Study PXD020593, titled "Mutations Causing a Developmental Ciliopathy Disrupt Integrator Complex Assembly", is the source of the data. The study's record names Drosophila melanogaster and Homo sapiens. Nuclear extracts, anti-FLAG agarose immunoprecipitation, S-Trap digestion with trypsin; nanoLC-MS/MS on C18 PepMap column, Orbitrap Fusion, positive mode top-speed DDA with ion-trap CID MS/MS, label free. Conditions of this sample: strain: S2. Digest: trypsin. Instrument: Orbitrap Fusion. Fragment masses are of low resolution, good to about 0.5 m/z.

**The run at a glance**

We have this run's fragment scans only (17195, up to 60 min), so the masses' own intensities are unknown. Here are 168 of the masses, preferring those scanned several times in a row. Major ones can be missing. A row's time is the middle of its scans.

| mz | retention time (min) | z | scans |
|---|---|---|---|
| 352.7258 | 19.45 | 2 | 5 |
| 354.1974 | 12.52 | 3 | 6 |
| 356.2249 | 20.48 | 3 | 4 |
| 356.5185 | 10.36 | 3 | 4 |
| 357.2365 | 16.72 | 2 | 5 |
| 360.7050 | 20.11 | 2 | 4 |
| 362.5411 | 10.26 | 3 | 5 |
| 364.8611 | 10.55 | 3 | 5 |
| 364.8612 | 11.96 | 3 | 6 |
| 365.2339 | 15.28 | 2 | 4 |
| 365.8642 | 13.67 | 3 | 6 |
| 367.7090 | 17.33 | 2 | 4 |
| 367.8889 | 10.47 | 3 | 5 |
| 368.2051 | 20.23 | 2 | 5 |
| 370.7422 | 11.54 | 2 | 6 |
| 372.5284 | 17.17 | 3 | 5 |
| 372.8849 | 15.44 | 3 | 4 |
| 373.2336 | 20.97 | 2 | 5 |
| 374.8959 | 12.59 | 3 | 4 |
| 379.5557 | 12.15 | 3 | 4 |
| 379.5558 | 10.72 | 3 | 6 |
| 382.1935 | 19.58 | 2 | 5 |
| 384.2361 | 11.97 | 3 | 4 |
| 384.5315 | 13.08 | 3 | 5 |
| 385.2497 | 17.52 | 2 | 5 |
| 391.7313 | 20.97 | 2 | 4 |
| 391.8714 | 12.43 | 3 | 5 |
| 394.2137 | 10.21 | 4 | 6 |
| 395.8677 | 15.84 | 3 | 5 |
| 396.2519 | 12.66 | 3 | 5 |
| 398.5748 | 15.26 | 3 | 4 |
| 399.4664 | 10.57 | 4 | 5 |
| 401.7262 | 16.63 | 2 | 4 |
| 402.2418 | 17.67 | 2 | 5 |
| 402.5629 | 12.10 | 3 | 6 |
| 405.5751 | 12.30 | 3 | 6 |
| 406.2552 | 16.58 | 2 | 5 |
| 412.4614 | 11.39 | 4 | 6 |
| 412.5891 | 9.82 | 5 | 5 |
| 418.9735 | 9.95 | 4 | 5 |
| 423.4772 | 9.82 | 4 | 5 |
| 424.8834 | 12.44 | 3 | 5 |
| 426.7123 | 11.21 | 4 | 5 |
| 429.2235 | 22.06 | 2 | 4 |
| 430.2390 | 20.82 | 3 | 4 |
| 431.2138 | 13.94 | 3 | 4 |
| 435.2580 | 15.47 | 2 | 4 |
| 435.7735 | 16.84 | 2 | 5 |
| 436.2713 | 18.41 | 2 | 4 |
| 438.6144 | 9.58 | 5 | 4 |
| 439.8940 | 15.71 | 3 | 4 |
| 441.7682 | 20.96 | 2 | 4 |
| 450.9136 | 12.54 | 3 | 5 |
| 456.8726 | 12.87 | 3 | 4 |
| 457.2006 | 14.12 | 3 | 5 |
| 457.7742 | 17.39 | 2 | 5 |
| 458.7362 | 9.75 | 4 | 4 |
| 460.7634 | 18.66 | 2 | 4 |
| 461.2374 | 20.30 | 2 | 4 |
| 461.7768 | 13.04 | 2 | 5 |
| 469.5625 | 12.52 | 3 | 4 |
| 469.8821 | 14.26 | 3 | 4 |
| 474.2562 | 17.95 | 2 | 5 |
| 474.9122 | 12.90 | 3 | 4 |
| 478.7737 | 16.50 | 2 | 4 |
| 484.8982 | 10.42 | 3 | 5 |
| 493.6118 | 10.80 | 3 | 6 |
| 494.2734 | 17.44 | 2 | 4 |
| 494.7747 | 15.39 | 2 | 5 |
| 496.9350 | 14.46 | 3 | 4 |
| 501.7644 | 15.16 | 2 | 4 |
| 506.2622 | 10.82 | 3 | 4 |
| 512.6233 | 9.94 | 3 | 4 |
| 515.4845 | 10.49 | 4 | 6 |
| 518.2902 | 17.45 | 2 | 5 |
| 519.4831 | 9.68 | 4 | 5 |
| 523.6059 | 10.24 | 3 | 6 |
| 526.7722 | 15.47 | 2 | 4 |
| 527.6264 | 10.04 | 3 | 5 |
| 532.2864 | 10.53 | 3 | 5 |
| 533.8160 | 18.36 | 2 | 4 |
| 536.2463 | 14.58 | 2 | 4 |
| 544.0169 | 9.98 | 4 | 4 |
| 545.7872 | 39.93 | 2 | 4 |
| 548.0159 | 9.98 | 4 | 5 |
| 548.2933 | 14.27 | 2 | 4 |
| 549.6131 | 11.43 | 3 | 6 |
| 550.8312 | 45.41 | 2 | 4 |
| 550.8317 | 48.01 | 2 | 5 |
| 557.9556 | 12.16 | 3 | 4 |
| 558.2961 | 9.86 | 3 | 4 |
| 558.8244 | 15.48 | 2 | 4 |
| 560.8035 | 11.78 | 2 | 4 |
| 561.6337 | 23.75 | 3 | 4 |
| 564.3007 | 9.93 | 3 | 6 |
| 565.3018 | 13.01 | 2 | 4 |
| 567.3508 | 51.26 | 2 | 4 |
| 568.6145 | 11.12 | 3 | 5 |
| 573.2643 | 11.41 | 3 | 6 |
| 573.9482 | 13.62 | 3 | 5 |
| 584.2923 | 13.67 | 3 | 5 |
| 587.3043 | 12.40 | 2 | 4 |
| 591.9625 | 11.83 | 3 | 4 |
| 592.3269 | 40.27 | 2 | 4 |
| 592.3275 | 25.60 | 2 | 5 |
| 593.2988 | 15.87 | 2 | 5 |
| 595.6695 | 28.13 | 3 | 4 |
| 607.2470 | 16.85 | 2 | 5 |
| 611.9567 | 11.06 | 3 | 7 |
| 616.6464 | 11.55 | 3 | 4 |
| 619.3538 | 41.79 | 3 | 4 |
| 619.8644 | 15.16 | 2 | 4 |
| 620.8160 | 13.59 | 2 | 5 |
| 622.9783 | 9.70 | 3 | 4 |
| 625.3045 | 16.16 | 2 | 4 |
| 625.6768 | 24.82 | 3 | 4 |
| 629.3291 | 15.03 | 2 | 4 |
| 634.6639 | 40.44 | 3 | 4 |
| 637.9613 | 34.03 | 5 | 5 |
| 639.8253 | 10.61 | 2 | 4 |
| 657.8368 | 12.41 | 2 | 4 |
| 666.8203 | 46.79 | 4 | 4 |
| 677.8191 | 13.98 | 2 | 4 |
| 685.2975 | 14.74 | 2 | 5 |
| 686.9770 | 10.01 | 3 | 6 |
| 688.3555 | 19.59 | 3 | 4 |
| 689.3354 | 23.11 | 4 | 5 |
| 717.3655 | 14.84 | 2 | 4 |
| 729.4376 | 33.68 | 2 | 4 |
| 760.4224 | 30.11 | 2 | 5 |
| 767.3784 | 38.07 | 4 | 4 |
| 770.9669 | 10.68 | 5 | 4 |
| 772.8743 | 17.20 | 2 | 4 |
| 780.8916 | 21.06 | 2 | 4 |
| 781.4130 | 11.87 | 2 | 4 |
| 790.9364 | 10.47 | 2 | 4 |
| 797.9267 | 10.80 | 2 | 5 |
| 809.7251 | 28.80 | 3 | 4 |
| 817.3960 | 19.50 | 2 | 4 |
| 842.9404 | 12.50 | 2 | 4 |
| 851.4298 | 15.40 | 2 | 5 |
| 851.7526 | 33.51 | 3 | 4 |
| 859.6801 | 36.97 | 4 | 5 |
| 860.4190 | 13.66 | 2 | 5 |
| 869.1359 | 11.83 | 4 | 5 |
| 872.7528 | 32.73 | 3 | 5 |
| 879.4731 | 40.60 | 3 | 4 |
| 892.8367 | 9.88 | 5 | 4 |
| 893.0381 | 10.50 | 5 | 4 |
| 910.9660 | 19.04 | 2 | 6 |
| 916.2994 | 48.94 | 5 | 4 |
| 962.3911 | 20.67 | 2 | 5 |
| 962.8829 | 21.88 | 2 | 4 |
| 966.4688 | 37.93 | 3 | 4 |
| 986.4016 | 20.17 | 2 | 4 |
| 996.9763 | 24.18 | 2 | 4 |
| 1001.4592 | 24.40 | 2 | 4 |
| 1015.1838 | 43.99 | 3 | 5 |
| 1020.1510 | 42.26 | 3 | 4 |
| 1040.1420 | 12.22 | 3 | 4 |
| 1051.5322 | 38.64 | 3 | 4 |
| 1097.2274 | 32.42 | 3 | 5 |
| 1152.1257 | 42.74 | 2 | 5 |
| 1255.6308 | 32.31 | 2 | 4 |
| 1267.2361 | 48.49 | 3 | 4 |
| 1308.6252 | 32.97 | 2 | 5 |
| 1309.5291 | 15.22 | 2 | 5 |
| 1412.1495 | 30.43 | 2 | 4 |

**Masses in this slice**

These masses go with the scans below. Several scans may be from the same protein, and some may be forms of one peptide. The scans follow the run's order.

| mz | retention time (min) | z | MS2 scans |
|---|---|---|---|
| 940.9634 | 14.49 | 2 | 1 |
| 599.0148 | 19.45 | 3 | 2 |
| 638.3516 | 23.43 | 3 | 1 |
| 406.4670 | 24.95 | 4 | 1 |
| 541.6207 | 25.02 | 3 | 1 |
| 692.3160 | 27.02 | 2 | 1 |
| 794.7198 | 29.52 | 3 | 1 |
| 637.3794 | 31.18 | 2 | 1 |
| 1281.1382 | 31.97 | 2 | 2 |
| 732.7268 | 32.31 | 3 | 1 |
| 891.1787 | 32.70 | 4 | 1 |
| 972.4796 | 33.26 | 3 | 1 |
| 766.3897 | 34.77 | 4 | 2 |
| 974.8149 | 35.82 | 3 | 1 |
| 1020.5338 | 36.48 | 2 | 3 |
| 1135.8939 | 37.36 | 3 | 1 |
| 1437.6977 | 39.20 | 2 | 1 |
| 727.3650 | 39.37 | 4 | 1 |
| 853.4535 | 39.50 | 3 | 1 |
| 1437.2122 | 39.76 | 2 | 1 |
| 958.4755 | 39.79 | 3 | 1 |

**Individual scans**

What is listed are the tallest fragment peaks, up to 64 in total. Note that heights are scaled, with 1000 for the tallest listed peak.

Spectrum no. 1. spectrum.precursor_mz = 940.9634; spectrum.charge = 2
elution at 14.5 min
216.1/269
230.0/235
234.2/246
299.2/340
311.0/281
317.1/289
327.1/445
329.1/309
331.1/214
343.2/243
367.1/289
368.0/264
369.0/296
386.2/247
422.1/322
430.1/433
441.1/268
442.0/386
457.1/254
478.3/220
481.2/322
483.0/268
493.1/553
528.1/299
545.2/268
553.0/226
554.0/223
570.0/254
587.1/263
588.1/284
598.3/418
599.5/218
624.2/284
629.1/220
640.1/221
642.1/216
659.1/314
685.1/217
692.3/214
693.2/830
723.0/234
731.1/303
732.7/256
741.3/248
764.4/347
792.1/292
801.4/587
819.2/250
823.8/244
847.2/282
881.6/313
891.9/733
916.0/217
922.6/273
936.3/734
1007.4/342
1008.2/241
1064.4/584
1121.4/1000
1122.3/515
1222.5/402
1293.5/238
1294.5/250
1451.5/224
Peptide call: LSQTSAATGGATAAAEASTSK (secure, 99%)
From: Sequoia, isoform A (seq, A1Z995)
Explained peaks: 234.2 -> y_2; 422.1 -> y_4; 493.1 -> y_5; 693.2 -> y_7; 764.4 -> y_8; 936.3 -> y_10; 1007.4 -> y_11; 1064.4 -> y_12; 1121.4 -> y_13; 1222.5 -> y_14; 1293.5 -> y_15; 1451.5 -> y_17; 329.1 -> b_3; 430.1 -> b_4; 588.1 -> b_6; 659.1 -> b_7; 317.1 -> y_3-H2O; 311.0 -> b_3-H2O; 642.1 -> b_7-NH3; 1008.2 -> y_11+i; 1122.3 -> y_13+i

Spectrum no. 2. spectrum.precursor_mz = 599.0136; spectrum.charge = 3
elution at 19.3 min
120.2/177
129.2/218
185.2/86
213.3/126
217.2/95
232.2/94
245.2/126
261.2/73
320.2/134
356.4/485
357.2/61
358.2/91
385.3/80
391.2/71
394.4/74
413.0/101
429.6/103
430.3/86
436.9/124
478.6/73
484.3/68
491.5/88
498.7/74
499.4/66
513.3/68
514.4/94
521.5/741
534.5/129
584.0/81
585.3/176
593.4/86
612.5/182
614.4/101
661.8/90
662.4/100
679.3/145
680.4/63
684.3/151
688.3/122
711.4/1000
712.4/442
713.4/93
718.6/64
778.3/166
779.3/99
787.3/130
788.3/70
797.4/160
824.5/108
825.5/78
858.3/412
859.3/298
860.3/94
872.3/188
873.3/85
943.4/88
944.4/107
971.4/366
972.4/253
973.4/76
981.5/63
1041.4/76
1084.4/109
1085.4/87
Peptide call: RIC(+57.02)EEVAIIPTKPLR (secure, 99%)
From: Small ribosomal subunit protein eS17 (RpS17, P17704)
Explained peaks: 385.3 -> y_3; 513.3 -> y_4; 614.4 -> y_5; 711.4 -> y_6; 356.4 -> y_6(2+); 824.5 -> y_7; 688.3 -> b_5; 787.3 -> b_6; 394.4 -> b_6(2+); 858.3 -> b_7; 429.6 -> b_7(2+); 971.4 -> b_8; 1084.4 -> b_9; 413.0 -> y_7(2+) or y_11(3+); 712.4 -> y_6+i; 788.3 -> b_6+i; 972.4 -> b_8+i; 1085.4 -> b_9+i

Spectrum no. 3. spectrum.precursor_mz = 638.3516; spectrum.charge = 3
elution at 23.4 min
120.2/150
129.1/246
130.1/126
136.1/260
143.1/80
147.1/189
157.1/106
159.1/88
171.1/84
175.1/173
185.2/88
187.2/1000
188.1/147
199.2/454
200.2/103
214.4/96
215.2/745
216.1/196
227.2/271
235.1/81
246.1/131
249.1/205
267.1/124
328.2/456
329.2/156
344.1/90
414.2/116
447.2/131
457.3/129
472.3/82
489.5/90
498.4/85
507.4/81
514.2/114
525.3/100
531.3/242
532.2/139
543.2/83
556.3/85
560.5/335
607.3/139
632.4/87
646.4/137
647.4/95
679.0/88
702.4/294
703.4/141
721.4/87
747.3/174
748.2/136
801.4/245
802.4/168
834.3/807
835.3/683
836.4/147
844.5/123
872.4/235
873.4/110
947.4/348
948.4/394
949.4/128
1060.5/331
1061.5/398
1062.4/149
Peptide call: EHFKEEQLAVTELIVK (secure, 99%)
From: RE13429p (CG10634, Q8IGW2)
Explained peaks: 147.1 -> y_1; 246.1 -> y_2; 472.3 -> y_4; 702.4 -> y_6; 801.4 -> y_7; 872.4 -> y_8; 267.1 -> b_2; 414.2 -> b_3; 721.4 -> b_12(2+); 834.3 -> b_14(2+); 249.1 -> b_2-H2O; 525.3 -> b_4-NH3; 632.4 -> p-H2O(3+); 120.2 -> imm F; 703.4 -> y_6+i; 873.4 -> y_8+i

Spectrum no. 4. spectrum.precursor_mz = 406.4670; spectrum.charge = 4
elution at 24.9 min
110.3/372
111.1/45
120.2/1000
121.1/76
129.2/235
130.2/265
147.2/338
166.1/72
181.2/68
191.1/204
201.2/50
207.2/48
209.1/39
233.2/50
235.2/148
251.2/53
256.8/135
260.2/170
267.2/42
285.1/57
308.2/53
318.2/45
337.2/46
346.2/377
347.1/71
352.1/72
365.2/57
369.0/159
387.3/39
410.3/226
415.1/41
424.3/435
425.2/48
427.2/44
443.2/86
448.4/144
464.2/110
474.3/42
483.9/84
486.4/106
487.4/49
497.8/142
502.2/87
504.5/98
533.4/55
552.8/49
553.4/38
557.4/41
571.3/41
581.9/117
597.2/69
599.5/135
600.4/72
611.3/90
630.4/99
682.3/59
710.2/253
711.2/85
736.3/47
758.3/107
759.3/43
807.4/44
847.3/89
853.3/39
Peptide call: EPHPPGLHFFGFIK (secure, 99%)
From: ATP-dependent DNA helicase II subunit 2 (ku80, L0CPT4)
Explained peaks: 147.2 -> y_1; 260.2 -> y_2; 464.2 -> y_4; 611.3 -> y_5; 758.3 -> y_6; 448.4 -> y_7(2+); 533.4 -> y_9(2+); 581.9 -> y_10(2+); 630.4 -> y_11(2+); 308.2 -> b_6(2+); 682.3 -> b_12(2+); 209.1 -> b_2-H2O; 346.2 -> b_3-H2O; 443.2 -> b_4-H2O; 597.2 -> b_6-H2O; 424.3 -> b_8-H2O(2+); 497.8 -> b_9-H2O(2+); 110.3 -> imm H; 120.2 -> imm F; 759.3 -> y_6+i

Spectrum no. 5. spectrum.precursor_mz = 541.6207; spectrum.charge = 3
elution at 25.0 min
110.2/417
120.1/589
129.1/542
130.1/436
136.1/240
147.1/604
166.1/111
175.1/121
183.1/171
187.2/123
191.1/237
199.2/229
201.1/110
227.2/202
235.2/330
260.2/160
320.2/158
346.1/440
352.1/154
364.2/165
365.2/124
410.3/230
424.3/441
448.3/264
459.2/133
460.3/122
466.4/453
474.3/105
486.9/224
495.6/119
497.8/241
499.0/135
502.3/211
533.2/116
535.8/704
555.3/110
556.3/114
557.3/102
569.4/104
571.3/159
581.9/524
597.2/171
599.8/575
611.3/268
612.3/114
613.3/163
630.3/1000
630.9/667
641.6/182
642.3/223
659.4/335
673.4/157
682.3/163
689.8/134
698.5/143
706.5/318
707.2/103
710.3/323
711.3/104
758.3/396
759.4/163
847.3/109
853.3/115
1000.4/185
The same neutral mass as scan 4, in a different charge state and at about the same time. Recurring here: that scan's y_1, y_2, y_5, y_6, y_7(2+), y_9(2+), y_10(2+) and y_11(2+).
Peptide call: EPHPPGLHFFGFIK (secure, 99%)
From: ATP-dependent DNA helicase II subunit 2 (ku80, L0CPT4)
Explained peaks: 147.1 -> y_1; 260.2 -> y_2; 611.3 -> y_5; 758.3 -> y_6; 448.3 -> y_7(2+); 533.2 -> y_9(2+); 581.9 -> y_10(2+); 630.3 -> y_11(2+); 466.4 -> y_12(3+); 227.2 -> b_2; 364.2 -> b_3; 682.3 -> b_12(2+); 129.1 -> y_1-H2O; 346.1 -> b_3-H2O; 597.2 -> b_6-H2O; 424.3 -> b_8-H2O(2+); 497.8 -> b_9-H2O(2+); 571.3 -> b_10-H2O(2+); 599.8 -> b_11-H2O(2+); 673.4 -> b_12-H2O(2+); 535.8 -> p-H2O(3+); 110.2 -> imm H; 120.1 -> imm F; 612.3 -> y_5+i; 759.4 -> y_6+i

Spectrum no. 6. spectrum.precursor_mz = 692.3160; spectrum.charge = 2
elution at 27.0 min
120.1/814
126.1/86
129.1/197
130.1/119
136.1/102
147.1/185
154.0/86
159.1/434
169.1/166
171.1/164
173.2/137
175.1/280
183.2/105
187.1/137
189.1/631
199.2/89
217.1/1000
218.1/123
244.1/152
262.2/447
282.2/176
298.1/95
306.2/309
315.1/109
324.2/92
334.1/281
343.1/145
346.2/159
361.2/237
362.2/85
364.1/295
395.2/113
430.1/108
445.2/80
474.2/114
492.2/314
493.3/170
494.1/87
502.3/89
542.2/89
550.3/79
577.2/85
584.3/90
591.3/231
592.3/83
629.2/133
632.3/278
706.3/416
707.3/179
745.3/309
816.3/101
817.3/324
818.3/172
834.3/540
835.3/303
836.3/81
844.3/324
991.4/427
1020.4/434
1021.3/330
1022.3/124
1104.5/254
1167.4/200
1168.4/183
Peptide call: SEFWQDVMVDK (secure, 99%)
From: ATP-dependent DNA helicase II subunit 2 (ku80, L0CPT4)
Explained peaks: 147.1 -> y_1; 262.2 -> y_2; 361.2 -> y_3; 492.2 -> y_4; 591.3 -> y_5; 706.3 -> y_6; 834.3 -> y_7; 1020.4 -> y_8; 1167.4 -> y_9; 584.3 -> y_9(2+); 217.1 -> b_2; 364.1 -> b_3; 550.3 -> b_4; 129.1 -> y_1-H2O; 244.1 -> y_2-H2O; 343.1 -> y_3-H2O; 474.2 -> y_4-H2O; 816.3 -> y_7-H2O; 817.3 -> y_7-NH3; 346.2 -> b_3-H2O; 1104.5 -> b_9-H2O; 189.1 -> a_2; 120.1 -> imm F; 159.1 -> imm W; 362.2 -> y_3+i; 592.3 -> y_5+i; 707.3 -> y_6+i; 818.3 -> y_7-NH3+i; 835.3 -> y_7+i; 1021.3 -> y_8+i; 1168.4 -> y_9+i

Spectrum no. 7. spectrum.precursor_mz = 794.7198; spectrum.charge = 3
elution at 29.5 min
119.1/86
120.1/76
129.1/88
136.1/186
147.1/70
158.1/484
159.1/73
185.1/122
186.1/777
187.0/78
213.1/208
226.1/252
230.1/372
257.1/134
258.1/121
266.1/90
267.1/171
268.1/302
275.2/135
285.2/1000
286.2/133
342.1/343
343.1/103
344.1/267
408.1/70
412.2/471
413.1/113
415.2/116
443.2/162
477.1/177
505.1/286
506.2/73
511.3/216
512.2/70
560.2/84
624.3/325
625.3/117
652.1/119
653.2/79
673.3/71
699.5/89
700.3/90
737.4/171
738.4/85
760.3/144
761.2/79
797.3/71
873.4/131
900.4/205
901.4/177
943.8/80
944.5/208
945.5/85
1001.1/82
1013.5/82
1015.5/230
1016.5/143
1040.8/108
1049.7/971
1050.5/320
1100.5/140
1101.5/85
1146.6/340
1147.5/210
Peptide call: NAVPDEYFC(+57.02)GESLYLLVHQK (secure, 99%)
From: ATP-dependent DNA helicase II subunit 2 (ku80, L0CPT4)
Explained peaks: 147.1 -> y_1; 275.2 -> y_2; 412.2 -> y_3; 511.3 -> y_4; 624.3 -> y_5; 737.4 -> y_6; 900.4 -> y_7; 1013.5 -> y_8; 1100.5 -> y_9; 797.3 -> y_13(2+); 943.8 -> y_15(2+); 1001.1 -> y_16(2+); 1049.7 -> y_17(2+); 700.3 -> y_17(3+); 186.1 -> b_2; 285.2 -> b_3; 267.1 -> b_3-H2O; 268.1 -> b_3-NH3; 158.1 -> a_2; 257.1 -> a_3 or y_2-H2O; 136.1 -> imm Y; 413.1 -> y_3+i; 512.2 -> y_4+i; 625.3 -> y_5+i; 738.4 -> y_6+i; 1101.5 -> y_9+i

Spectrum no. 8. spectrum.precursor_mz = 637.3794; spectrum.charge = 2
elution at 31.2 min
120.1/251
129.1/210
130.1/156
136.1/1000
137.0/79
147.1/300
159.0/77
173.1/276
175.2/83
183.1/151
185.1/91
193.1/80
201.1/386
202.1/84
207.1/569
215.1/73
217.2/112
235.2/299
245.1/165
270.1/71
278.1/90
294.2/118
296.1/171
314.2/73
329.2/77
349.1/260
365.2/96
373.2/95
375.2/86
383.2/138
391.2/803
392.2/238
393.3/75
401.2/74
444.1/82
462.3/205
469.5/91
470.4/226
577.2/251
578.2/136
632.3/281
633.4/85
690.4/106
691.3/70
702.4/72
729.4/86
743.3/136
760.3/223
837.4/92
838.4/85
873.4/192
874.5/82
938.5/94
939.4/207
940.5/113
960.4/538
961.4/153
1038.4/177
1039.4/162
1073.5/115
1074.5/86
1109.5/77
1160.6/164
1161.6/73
Peptide call: ISISLQGIIAMK (secure, 99%)
From: ATP-dependent DNA helicase II subunit 2 (ku80, L0CPT4)
Explained peaks: 147.1 -> y_1; 278.1 -> y_2; 349.1 -> y_3; 462.3 -> y_4; 632.3 -> y_6; 760.3 -> y_7; 873.4 -> y_8; 960.4 -> y_9; 1073.5 -> y_10; 1160.6 -> y_11; 201.1 -> b_2; 314.2 -> b_3; 401.2 -> b_4; 129.1 -> y_1-H2O; 444.1 -> y_4-H2O; 183.1 -> b_2-H2O; 296.1 -> b_3-H2O; 383.2 -> b_4-H2O; 1109.5 -> b_11-H2O; 173.1 -> a_2; 373.2 -> a_4; 633.4 -> y_6+i; 874.5 -> y_8+i; 961.4 -> y_9+i; 1074.5 -> y_10+i; 1161.6 -> y_11+i

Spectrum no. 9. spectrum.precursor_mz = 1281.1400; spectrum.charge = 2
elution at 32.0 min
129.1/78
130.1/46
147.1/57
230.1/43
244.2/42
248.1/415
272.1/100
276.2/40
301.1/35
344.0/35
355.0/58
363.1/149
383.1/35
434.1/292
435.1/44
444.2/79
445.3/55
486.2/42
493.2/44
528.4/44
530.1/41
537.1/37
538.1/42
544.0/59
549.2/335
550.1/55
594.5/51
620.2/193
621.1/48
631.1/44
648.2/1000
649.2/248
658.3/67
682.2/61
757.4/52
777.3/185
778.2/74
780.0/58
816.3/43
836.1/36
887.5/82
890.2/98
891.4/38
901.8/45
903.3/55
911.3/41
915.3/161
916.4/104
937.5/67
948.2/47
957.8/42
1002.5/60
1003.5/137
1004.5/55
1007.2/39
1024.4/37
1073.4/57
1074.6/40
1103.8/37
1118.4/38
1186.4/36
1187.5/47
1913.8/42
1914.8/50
Peptide call: RDNYVPAVSALEQDIIEVDADTK (secure, 98%)
From: Small ribosomal subunit protein eS17 (RpS17, P17704)
Explained peaks: 147.1 -> y_1; 248.1 -> y_2; 363.1 -> y_3; 434.1 -> y_4; 549.2 -> y_5; 777.3 -> y_7; 890.2 -> y_8; 1003.5 -> y_9; 1118.4 -> y_10; 272.1 -> b_2; 816.3 -> b_7; 915.3 -> b_8; 1002.5 -> b_9; 1073.4 -> b_10; 1186.4 -> b_11; 230.1 -> y_2-H2O; 244.2 -> a_2; 620.2 -> a_5; 887.5 -> a_8; 648.2 -> y_6 or b_5; 435.1 -> y_4+i; 550.1 -> y_5+i; 778.2 -> y_7+i; 891.4 -> y_8+i; 916.4 -> b_8+i; 1004.5 -> y_9+i

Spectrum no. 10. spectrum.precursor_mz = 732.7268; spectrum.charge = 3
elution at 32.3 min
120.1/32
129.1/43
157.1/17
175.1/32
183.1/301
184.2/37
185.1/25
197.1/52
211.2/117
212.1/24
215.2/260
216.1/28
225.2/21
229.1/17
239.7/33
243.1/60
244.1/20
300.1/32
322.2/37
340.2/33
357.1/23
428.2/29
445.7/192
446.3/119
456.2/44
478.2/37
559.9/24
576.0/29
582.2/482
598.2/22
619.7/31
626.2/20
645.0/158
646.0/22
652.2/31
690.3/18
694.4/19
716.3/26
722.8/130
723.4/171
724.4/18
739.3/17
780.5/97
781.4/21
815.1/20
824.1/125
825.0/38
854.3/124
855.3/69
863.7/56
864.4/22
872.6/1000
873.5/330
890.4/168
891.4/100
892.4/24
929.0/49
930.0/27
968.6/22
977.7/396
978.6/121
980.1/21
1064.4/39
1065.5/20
Peptide call: EIPLPSDGVGLIDPISDFRR (secure, 99%)
From: ATP-dependent DNA helicase II subunit 2 (ku80, L0CPT4)
Explained peaks: 175.1 -> y_1; 478.2 -> y_3; 239.7 -> y_3(2+); 445.7 -> y_7(2+); 559.9 -> y_9(2+); 722.8 -> y_13(2+); 780.5 -> y_14(2+); 824.1 -> y_15(2+); 872.6 -> y_16(2+); 582.2 -> y_16(3+); 929.0 -> y_17(2+); 977.7 -> y_18(2+); 243.1 -> b_2; 340.2 -> b_3; 225.2 -> b_2-H2O; 322.2 -> b_3-H2O; 215.2 -> a_2; 645.0 -> y_11(2+) or b_13-H2O(2+); 890.4 -> y_7 or b_9-H2O; 120.1 -> imm F

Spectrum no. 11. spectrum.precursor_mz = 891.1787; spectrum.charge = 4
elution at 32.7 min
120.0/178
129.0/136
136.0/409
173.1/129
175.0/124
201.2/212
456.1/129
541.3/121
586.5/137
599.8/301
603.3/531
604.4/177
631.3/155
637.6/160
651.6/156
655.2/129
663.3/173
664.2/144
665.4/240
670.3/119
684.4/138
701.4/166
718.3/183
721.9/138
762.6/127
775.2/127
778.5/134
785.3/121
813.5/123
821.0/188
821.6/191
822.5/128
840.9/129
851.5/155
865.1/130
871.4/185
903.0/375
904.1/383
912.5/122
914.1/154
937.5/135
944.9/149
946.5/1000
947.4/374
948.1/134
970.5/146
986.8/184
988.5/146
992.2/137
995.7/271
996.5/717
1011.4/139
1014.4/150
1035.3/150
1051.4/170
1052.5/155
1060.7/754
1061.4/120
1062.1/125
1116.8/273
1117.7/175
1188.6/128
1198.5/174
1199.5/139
Peptide call: LADDTHPATLYMLEVSYTSQHHFWDFPALR (secure, 99%)
From: ATP-dependent DNA helicase II subunit 2 (ku80, L0CPT4)
Explained peaks: 175.0 -> y_1; 456.1 -> y_4; 603.3 -> y_5; 718.3 -> y_6; 1051.4 -> y_8; 1188.6 -> y_9; 663.3 -> y_10(2+); 903.0 -> y_14(2+); 946.5 -> y_15(2+); 1060.7 -> y_17(2+); 1198.5 -> b_11; 599.8 -> b_11(2+); 665.4 -> b_12(2+); 721.9 -> b_13(2+); 1011.4 -> b_18(2+); 120.0 -> imm F; 136.0 -> imm Y; 604.4 -> y_5+i; 1199.5 -> b_11+i

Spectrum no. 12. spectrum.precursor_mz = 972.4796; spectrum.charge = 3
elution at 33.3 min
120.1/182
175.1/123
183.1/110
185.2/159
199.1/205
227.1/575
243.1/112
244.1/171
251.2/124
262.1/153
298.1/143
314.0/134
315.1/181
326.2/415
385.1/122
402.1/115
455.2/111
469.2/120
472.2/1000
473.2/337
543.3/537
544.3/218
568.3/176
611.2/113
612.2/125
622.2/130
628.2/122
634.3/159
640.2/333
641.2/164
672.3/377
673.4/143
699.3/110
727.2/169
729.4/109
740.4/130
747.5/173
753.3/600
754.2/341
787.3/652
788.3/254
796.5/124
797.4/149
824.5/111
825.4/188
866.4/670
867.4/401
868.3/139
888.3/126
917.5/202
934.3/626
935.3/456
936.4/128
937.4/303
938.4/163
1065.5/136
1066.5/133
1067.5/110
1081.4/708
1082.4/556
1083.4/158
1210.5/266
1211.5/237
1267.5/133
Peptide call: LHAC(+57.02)SALIAQDSPEVLEFFDEAPISR (secure, 99%)
From: RE13429p (CG10634, Q8IGW2)
Explained peaks: 175.1 -> y_1; 262.1 -> y_2; 472.2 -> y_4; 543.3 -> y_5; 672.3 -> y_6; 787.3 -> y_7; 934.3 -> y_8; 1081.4 -> y_9; 1210.5 -> y_10; 825.4 -> y_14(2+); 251.2 -> b_2; 640.2 -> b_6; 753.3 -> b_7; 866.4 -> b_8; 937.4 -> b_9; 469.2 -> b_9(2+); 1267.5 -> b_12; 634.3 -> b_12(2+); 747.5 -> b_14(2+); 244.1 -> y_2-H2O; 455.2 -> y_4-NH3; 622.2 -> b_6-H2O; 612.2 -> a_6; 120.1 -> imm F; 473.2 -> y_4+i; 544.3 -> y_5+i; 641.2 -> b_6+i; 673.4 -> y_6+i; 754.2 -> b_7+i; 788.3 -> y_7+i; 867.4 -> b_8+i; 935.3 -> y_8+i; 938.4 -> b_9+i; 1082.4 -> y_9+i; 1211.5 -> y_10+i

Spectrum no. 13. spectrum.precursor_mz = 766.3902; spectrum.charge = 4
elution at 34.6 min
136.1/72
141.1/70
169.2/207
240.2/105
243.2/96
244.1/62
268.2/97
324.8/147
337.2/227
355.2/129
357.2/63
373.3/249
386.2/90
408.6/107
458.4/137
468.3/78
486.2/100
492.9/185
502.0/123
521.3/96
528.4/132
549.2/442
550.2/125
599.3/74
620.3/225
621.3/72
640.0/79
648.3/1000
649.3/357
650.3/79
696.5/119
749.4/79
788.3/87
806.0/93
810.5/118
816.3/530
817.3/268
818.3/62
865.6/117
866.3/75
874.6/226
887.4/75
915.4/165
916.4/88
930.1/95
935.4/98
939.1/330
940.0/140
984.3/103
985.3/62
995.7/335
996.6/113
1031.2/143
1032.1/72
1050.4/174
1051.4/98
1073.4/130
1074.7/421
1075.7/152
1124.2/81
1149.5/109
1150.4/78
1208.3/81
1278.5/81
Against scan 9, this peptide measures about 501.27 Da heavier. Shared peaks include scan 9's b_7, b_8 and b_10. Moved by the same mass: that scan's y_1 to 648.3 (y_5 here), y_2 to 749.4 (y_6 here), y_4 to 935.4 (y_8 here), y_5 to 1050.4 (y_9 here), y_7 to 1278.5 (y_11 here).
Peptide call: RDNYVPAVSALEQDIIEVDADTKEMLK (probable, 95%)
From: Small ribosomal subunit protein eS17 (RpS17, P17704)
Explained peaks: 648.3 -> y_5; 749.4 -> y_6; 935.4 -> y_8; 468.3 -> y_8(2+); 1050.4 -> y_9; 1149.5 -> y_10; 1278.5 -> y_11; 640.0 -> y_11(2+); 696.5 -> y_12(2+); 810.5 -> y_14(2+); 874.6 -> y_15(2+); 939.1 -> y_16(2+); 995.7 -> y_17(2+); 1031.2 -> y_18(2+); 1074.7 -> y_19(2+); 1124.2 -> y_20(2+); 806.0 -> y_22(3+); 386.2 -> b_3; 549.2 -> b_4; 373.3 -> b_6(2+); 816.3 -> b_7; 408.6 -> b_7(2+); 915.4 -> b_8; 458.4 -> b_8(2+); 502.0 -> b_9(2+); 1073.4 -> b_10; 243.2 -> y_2-NH3; 865.6 -> y_15-H2O(2+); 930.1 -> y_16-H2O(2+); 984.3 -> b_9-H2O; 788.3 -> a_7; 324.8 -> b_5(2+) or y_5(2+); 1208.3 -> y_22(2+) or b_22(2+); 136.1 -> imm Y; 550.2 -> b_4+i; 649.3 -> y_5+i; 817.3 -> b_7+i; 916.4 -> b_8+i; 985.3 -> b_9-H2O+i; 1051.4 -> y_9+i; 1150.4 -> y_10+i

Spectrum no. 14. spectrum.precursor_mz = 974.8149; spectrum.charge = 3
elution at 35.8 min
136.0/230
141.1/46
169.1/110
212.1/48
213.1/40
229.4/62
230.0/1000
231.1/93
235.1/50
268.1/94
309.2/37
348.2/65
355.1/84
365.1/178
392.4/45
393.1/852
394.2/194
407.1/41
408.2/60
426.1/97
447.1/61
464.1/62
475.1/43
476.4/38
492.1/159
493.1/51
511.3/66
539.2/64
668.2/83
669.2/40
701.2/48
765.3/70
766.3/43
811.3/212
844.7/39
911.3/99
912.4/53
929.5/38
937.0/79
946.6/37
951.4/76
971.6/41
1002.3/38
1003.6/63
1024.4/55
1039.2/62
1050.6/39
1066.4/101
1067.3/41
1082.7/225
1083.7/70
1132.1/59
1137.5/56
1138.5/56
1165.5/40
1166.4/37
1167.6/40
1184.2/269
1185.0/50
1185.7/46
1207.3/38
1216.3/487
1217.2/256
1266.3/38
Peptide call: DNYVPAVSALEQDIIEVDADTKEM(+15.99)LK (secure, 99%)
From: Small ribosomal subunit protein eS17 (RpS17, P17704)
Explained peaks: 407.1 -> y_3; 765.3 -> y_6; 951.4 -> y_8; 1066.4 -> y_9; 1165.5 -> y_10; 1003.6 -> y_17(2+); 1039.2 -> y_18(2+); 1082.7 -> y_19(2+); 1132.1 -> y_20(2+); 1167.6 -> y_21(2+); 1216.3 -> y_22(2+); 811.3 -> y_22(3+); 230.0 -> b_2; 393.1 -> b_3; 492.1 -> b_4; 212.1 -> b_2-H2O; 475.1 -> b_4-NH3; 365.1 -> a_3; 464.1 -> a_4; 136.0 -> imm Y; 394.2 -> b_3+i; 493.1 -> b_4+i; 766.3 -> y_6+i; 1067.3 -> y_9+i; 1166.4 -> y_10+i

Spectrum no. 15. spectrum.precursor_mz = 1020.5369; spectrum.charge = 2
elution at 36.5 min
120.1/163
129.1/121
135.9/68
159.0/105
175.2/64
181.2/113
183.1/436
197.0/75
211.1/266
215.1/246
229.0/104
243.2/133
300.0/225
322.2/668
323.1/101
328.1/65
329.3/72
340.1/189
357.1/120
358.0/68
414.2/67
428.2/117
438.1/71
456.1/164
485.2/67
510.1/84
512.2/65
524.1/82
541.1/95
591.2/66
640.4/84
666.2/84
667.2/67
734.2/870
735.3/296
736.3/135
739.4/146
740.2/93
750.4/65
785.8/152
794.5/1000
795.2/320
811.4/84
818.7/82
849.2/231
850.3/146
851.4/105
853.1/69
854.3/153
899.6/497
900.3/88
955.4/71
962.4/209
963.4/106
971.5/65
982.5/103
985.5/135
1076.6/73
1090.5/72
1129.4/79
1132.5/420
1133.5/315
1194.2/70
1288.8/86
Relative to scan 10, the neutral mass is about 156.10 Da lighter. Recurring here: scan 10's b_2, b_3 and y_1. Moved by the same mass, divided by the ion's charge: scan 10's y_3 to 322.2 (y_2 here), y_16(2+) to 794.5 (y_15(2+) here), y_18(2+) to 899.6 (y_17(2+) here).
Peptide call: EIPLPSDGVGLIDPISDFR (secure, 99%)
From: ATP-dependent DNA helicase II subunit 2 (ku80, L0CPT4)
Explained peaks: 175.2 -> y_1; 322.2 -> y_2; 524.1 -> y_4; 734.2 -> y_6; 849.2 -> y_7; 962.4 -> y_8; 1132.5 -> y_10; 794.5 -> y_15(2+); 899.6 -> y_17(2+); 243.2 -> b_2; 340.1 -> b_3; 215.1 -> a_2; 1288.8 -> y_12 or b_13-H2O; 120.1 -> imm F; 735.3 -> y_6+i; 850.3 -> y_7+i; 963.4 -> y_8+i; 1133.5 -> y_10+i

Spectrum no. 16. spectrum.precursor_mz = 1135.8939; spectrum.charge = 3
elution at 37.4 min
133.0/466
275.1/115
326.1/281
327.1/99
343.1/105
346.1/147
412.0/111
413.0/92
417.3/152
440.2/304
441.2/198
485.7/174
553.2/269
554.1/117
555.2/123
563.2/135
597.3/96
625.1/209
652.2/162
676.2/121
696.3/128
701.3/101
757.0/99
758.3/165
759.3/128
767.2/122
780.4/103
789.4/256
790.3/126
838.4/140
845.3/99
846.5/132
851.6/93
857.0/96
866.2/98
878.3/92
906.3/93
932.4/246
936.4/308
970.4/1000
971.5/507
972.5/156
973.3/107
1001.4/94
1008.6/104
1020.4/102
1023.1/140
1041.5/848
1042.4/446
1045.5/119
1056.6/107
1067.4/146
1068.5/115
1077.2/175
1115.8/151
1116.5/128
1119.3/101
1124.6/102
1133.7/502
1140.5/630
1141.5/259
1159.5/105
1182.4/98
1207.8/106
Peptide call: NRYELLFMDDDVSDPLDNLVAPTAAAAAAAAGK (secure, 99%)
From: LD07162p (vig, Q9V426)
Explained peaks: 275.1 -> y_3; 346.1 -> y_4; 417.3 -> y_5; 701.3 -> y_9; 970.4 -> y_12; 485.7 -> y_12(2+); 1041.5 -> y_13; 1140.5 -> y_14; 563.2 -> b_4; 676.2 -> b_5; 789.4 -> b_6; 936.4 -> b_7; 1067.4 -> b_8; 1182.4 -> b_9; 1077.2 -> b_18(2+); 1133.7 -> b_19(2+); 1124.6 -> b_19-H2O(2+); 790.3 -> b_6+i; 971.5 -> y_12+i; 1042.4 -> y_13+i; 1068.5 -> b_8+i; 1141.5 -> y_14+i

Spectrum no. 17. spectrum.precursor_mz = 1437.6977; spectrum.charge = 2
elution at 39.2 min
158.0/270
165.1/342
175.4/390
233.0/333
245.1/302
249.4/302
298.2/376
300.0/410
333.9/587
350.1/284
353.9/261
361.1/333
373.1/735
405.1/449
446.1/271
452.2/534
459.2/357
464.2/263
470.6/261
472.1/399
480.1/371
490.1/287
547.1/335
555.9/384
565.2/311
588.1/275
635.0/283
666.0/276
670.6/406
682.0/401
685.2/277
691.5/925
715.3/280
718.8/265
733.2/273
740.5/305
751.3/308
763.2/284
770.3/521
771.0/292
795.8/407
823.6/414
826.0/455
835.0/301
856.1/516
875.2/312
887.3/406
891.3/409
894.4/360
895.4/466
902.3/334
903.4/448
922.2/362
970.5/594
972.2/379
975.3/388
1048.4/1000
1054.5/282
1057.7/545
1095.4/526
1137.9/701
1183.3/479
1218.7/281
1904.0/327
Peptide call: TAC(+57.02)EDGEWLN(+0.98)GLQAALELQNVATTLR (outside chance, 20%); else TAC(+57.02)EDGEWLNGLQAALELQN(+0.98)VATTLR (outside chance, 5%); else other (favoured, 75%)
From: ATP-dependent DNA helicase II subunit 2 (ku80, L0CPT4), if the peptide is right
Explained peaks, taking the likeliest candidate: 490.1 -> y_4; 902.3 -> y_8; 763.2 -> b_7; 158.0 -> y_1-NH3

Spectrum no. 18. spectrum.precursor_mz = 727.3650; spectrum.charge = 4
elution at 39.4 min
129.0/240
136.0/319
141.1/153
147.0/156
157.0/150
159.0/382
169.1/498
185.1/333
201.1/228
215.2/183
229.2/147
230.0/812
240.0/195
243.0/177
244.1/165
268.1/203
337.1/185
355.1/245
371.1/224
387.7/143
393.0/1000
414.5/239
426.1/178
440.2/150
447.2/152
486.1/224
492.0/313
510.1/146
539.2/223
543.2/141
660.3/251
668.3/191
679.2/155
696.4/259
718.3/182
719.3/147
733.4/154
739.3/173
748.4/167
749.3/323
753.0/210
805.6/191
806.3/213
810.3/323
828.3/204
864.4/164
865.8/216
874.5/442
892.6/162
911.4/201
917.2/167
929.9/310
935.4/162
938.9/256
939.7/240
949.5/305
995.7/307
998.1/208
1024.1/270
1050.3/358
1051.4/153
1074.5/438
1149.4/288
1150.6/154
Against scan 14, this peptide measures about 15.99 Da lighter. The peaks in common include scan 14's b_2, b_3 and b_4. Shifted by that mass, divided by the ion's charge: scan 14's y_6 to 749.3, y_8 to 935.4, y_9 to 1050.3, y_10 to 1149.4, y_17(2+) to 995.7.
Peptide call: DNYVPAVSALEQDIIEVDADTKEMLK (secure, 99%)
From: Small ribosomal subunit protein eS17 (RpS17, P17704)
Explained peaks: 147.0 -> y_1; 749.3 -> y_6; 864.4 -> y_7; 935.4 -> y_8; 1050.3 -> y_9; 1149.4 -> y_10; 696.4 -> y_12(2+); 753.0 -> y_13(2+); 810.3 -> y_14(2+); 874.5 -> y_15(2+); 938.9 -> y_16(2+); 995.7 -> y_17(2+); 1074.5 -> y_19(2+); 230.0 -> b_2; 393.0 -> b_3; 492.0 -> b_4; 660.3 -> b_6; 917.2 -> b_9; 129.0 -> y_1-H2O; 243.0 -> y_2-NH3; 828.3 -> b_8-H2O; 136.0 -> imm Y; 1051.4 -> y_9+i; 1150.6 -> y_10+i

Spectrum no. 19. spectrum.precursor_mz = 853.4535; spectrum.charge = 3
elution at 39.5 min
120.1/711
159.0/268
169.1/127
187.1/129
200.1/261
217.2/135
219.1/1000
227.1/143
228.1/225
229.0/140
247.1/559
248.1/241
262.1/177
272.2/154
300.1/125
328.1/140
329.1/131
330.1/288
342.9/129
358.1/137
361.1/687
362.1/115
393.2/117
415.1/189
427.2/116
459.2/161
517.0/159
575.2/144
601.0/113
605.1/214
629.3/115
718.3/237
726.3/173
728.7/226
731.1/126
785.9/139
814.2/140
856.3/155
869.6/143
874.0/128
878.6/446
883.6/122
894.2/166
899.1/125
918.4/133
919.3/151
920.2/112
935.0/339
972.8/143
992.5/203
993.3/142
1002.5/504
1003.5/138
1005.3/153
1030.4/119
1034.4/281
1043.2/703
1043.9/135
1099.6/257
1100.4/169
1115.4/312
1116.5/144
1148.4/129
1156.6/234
Peptide call: VFNLTDLWINNLLFHINNETK (secure, 99%)
From: RE13429p (CG10634, Q8IGW2)
Explained peaks: 248.1 -> y_2; 605.1 -> y_5; 718.3 -> y_6; 1002.5 -> y_8; 1115.4 -> y_9; 728.7 -> y_12(2+); 785.9 -> y_13(2+); 878.6 -> y_14(2+); 935.0 -> y_15(2+); 992.5 -> y_16(2+); 1043.2 -> y_17(2+); 1099.6 -> y_18(2+); 1156.6 -> y_19(2+); 247.1 -> b_2; 361.1 -> b_3; 575.2 -> b_5; 219.1 -> a_2; 120.1 -> imm F; 159.0 -> imm W; 362.1 -> b_3+i; 1003.5 -> y_8+i; 1116.5 -> y_9+i

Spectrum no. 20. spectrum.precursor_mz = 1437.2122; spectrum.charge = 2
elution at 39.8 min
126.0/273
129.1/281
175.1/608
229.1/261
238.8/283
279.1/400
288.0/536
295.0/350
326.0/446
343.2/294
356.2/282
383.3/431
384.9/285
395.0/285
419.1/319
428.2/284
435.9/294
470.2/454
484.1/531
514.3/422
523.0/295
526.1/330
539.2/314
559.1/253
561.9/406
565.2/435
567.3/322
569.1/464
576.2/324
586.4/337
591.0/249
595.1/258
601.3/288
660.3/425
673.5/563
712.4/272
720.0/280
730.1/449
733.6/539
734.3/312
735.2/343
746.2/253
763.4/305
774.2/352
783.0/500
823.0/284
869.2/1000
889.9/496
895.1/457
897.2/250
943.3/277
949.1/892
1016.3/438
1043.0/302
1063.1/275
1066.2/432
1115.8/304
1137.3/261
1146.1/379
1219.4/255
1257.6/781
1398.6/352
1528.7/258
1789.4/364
Peptide call: TAC(+57.02)EDGEWLNGLQAALELQNVATTLR (probable, 90%)
From: ATP-dependent DNA helicase II subunit 2 (ku80, L0CPT4)
Explained peaks: 175.1 -> y_1; 288.0 -> y_2; 660.3 -> y_6; 774.2 -> y_7; 1257.6 -> y_11; 763.4 -> b_7; 949.1 -> b_8; 559.1 -> b_5-H2O; 735.2 -> a_7

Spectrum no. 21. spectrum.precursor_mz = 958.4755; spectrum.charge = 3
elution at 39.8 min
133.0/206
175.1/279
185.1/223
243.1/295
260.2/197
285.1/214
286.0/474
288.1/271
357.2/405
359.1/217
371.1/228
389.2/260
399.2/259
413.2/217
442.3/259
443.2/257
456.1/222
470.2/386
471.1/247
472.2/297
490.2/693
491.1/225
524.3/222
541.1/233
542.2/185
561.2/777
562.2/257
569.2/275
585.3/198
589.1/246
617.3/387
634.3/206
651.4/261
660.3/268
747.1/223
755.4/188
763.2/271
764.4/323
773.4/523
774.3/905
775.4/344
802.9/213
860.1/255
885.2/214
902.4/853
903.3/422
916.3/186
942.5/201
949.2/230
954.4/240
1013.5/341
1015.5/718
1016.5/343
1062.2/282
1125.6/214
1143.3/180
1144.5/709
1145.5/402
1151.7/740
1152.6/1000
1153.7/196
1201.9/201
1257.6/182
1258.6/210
The same neutral mass as scan 20, in a different charge state and at about the same time. The peaks in common include that scan's b_7, b_8, y_1, y_2, y_6, y_7 and y_11.
Peptide call: TAC(+57.02)EDGEWLNGLQAALELQNVATTLR (secure, 99%)
From: ATP-dependent DNA helicase II subunit 2 (ku80, L0CPT4)
Explained peaks: 175.1 -> y_1; 288.1 -> y_2; 389.2 -> y_3; 490.2 -> y_4; 561.2 -> y_5; 660.3 -> y_6; 774.3 -> y_7; 902.4 -> y_8; 1015.5 -> y_9; 1144.5 -> y_10; 1257.6 -> y_11; 764.4 -> y_14(2+); 634.3 -> b_6; 763.2 -> b_7; 949.2 -> b_8; 1062.2 -> b_9; 617.3 -> b_11(2+); 773.4 -> b_14(2+); 371.1 -> y_3-H2O; 472.2 -> y_4-H2O; 755.4 -> y_14-H2O(2+); 491.1 -> y_4+i; 562.2 -> y_5+i; 775.4 -> y_7+i; 903.3 -> y_8+i; 1016.5 -> y_9+i; 1145.5 -> y_10+i

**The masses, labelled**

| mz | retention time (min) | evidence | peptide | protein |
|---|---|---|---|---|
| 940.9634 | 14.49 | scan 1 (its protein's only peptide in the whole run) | LSQTSAATGGATAAAEASTSK | seq (rests on one peptide) |
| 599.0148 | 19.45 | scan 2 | RIC(+57.02)EEVAIIPTKPLR | RpS17 |
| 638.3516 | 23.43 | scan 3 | EHFKEEQLAVTELIVK | RE13429p (Q8IGW2) |
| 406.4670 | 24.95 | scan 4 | EPHPPGLHFFGFIK | ku80 |
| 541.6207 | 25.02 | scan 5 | EPHPPGLHFFGFIK | ku80 |
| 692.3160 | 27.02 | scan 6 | SEFWQDVMVDK | ku80 |
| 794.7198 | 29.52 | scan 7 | NAVPDEYFC(+57.02)GESLYLLVHQK | ku80 |
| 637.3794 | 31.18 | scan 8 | ISISLQGIIAMK | ku80 |
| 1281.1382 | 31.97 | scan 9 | RDNYVPAVSALEQDIIEVDADTK | RpS17 |
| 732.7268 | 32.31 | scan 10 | EIPLPSDGVGLIDPISDFRR | ku80 |
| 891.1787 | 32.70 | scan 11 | LADDTHPATLYMLEVSYTSQHHFWDFPALR | ku80 |
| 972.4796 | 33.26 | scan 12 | LHAC(+57.02)SALIAQDSPEVLEFFDEAPISR | RE13429p (Q8IGW2) |
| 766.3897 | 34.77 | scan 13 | RDNYVPAVSALEQDIIEVDADTKEMLK | RpS17 |
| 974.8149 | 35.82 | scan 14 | DNYVPAVSALEQDIIEVDADTKEM(+15.99)LK | RpS17 |
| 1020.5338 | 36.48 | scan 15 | EIPLPSDGVGLIDPISDFR | ku80 |
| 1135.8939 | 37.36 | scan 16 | NRYELLFMDDDVSDPLDNLVAPTAAAAAAAAGK | vig |
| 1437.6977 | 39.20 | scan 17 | TAC(+57.02)EDGEWLN(+0.98)GLQAALELQNVATTLR (only a guess) | ku80, if the peptide is right |
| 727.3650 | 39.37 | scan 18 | DNYVPAVSALEQDIIEVDADTKEMLK | RpS17 |
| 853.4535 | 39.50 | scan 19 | VFNLTDLWINNLLFHINNETK | RE13429p (Q8IGW2) |
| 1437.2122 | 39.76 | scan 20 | TAC(+57.02)EDGEWLNGLQAALELQNVATTLR | ku80 |
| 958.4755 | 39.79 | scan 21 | TAC(+57.02)EDGEWLNGLQAALELQNVATTLR | ku80 |

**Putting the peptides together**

- Scans 2, 9, 13, 14 and 18: 4 peptides of Small ribosomal subunit protein eS17 (RpS17, P17704). These scans cover residues 33-47 and 81-107 of its 131 residues.
- Scans 3, 12 and 19: 3 peptides of RE13429p (CG10634, Q8IGW2). These scans cover residues 58-73, 203-228 and 287-307 of its 450 residues.
- Scans 4, 5, 6, 7, 8, 10, 11, 15, 20 and 21: 8 peptides of ATP-dependent DNA helicase II subunit 2 (ku80, L0CPT4). These scans cover residues 92-117, 234-245, 305-318, 320-339, 384-413, 550-569 and 649-659 of its 699 residues. Scan 17 may belong here too.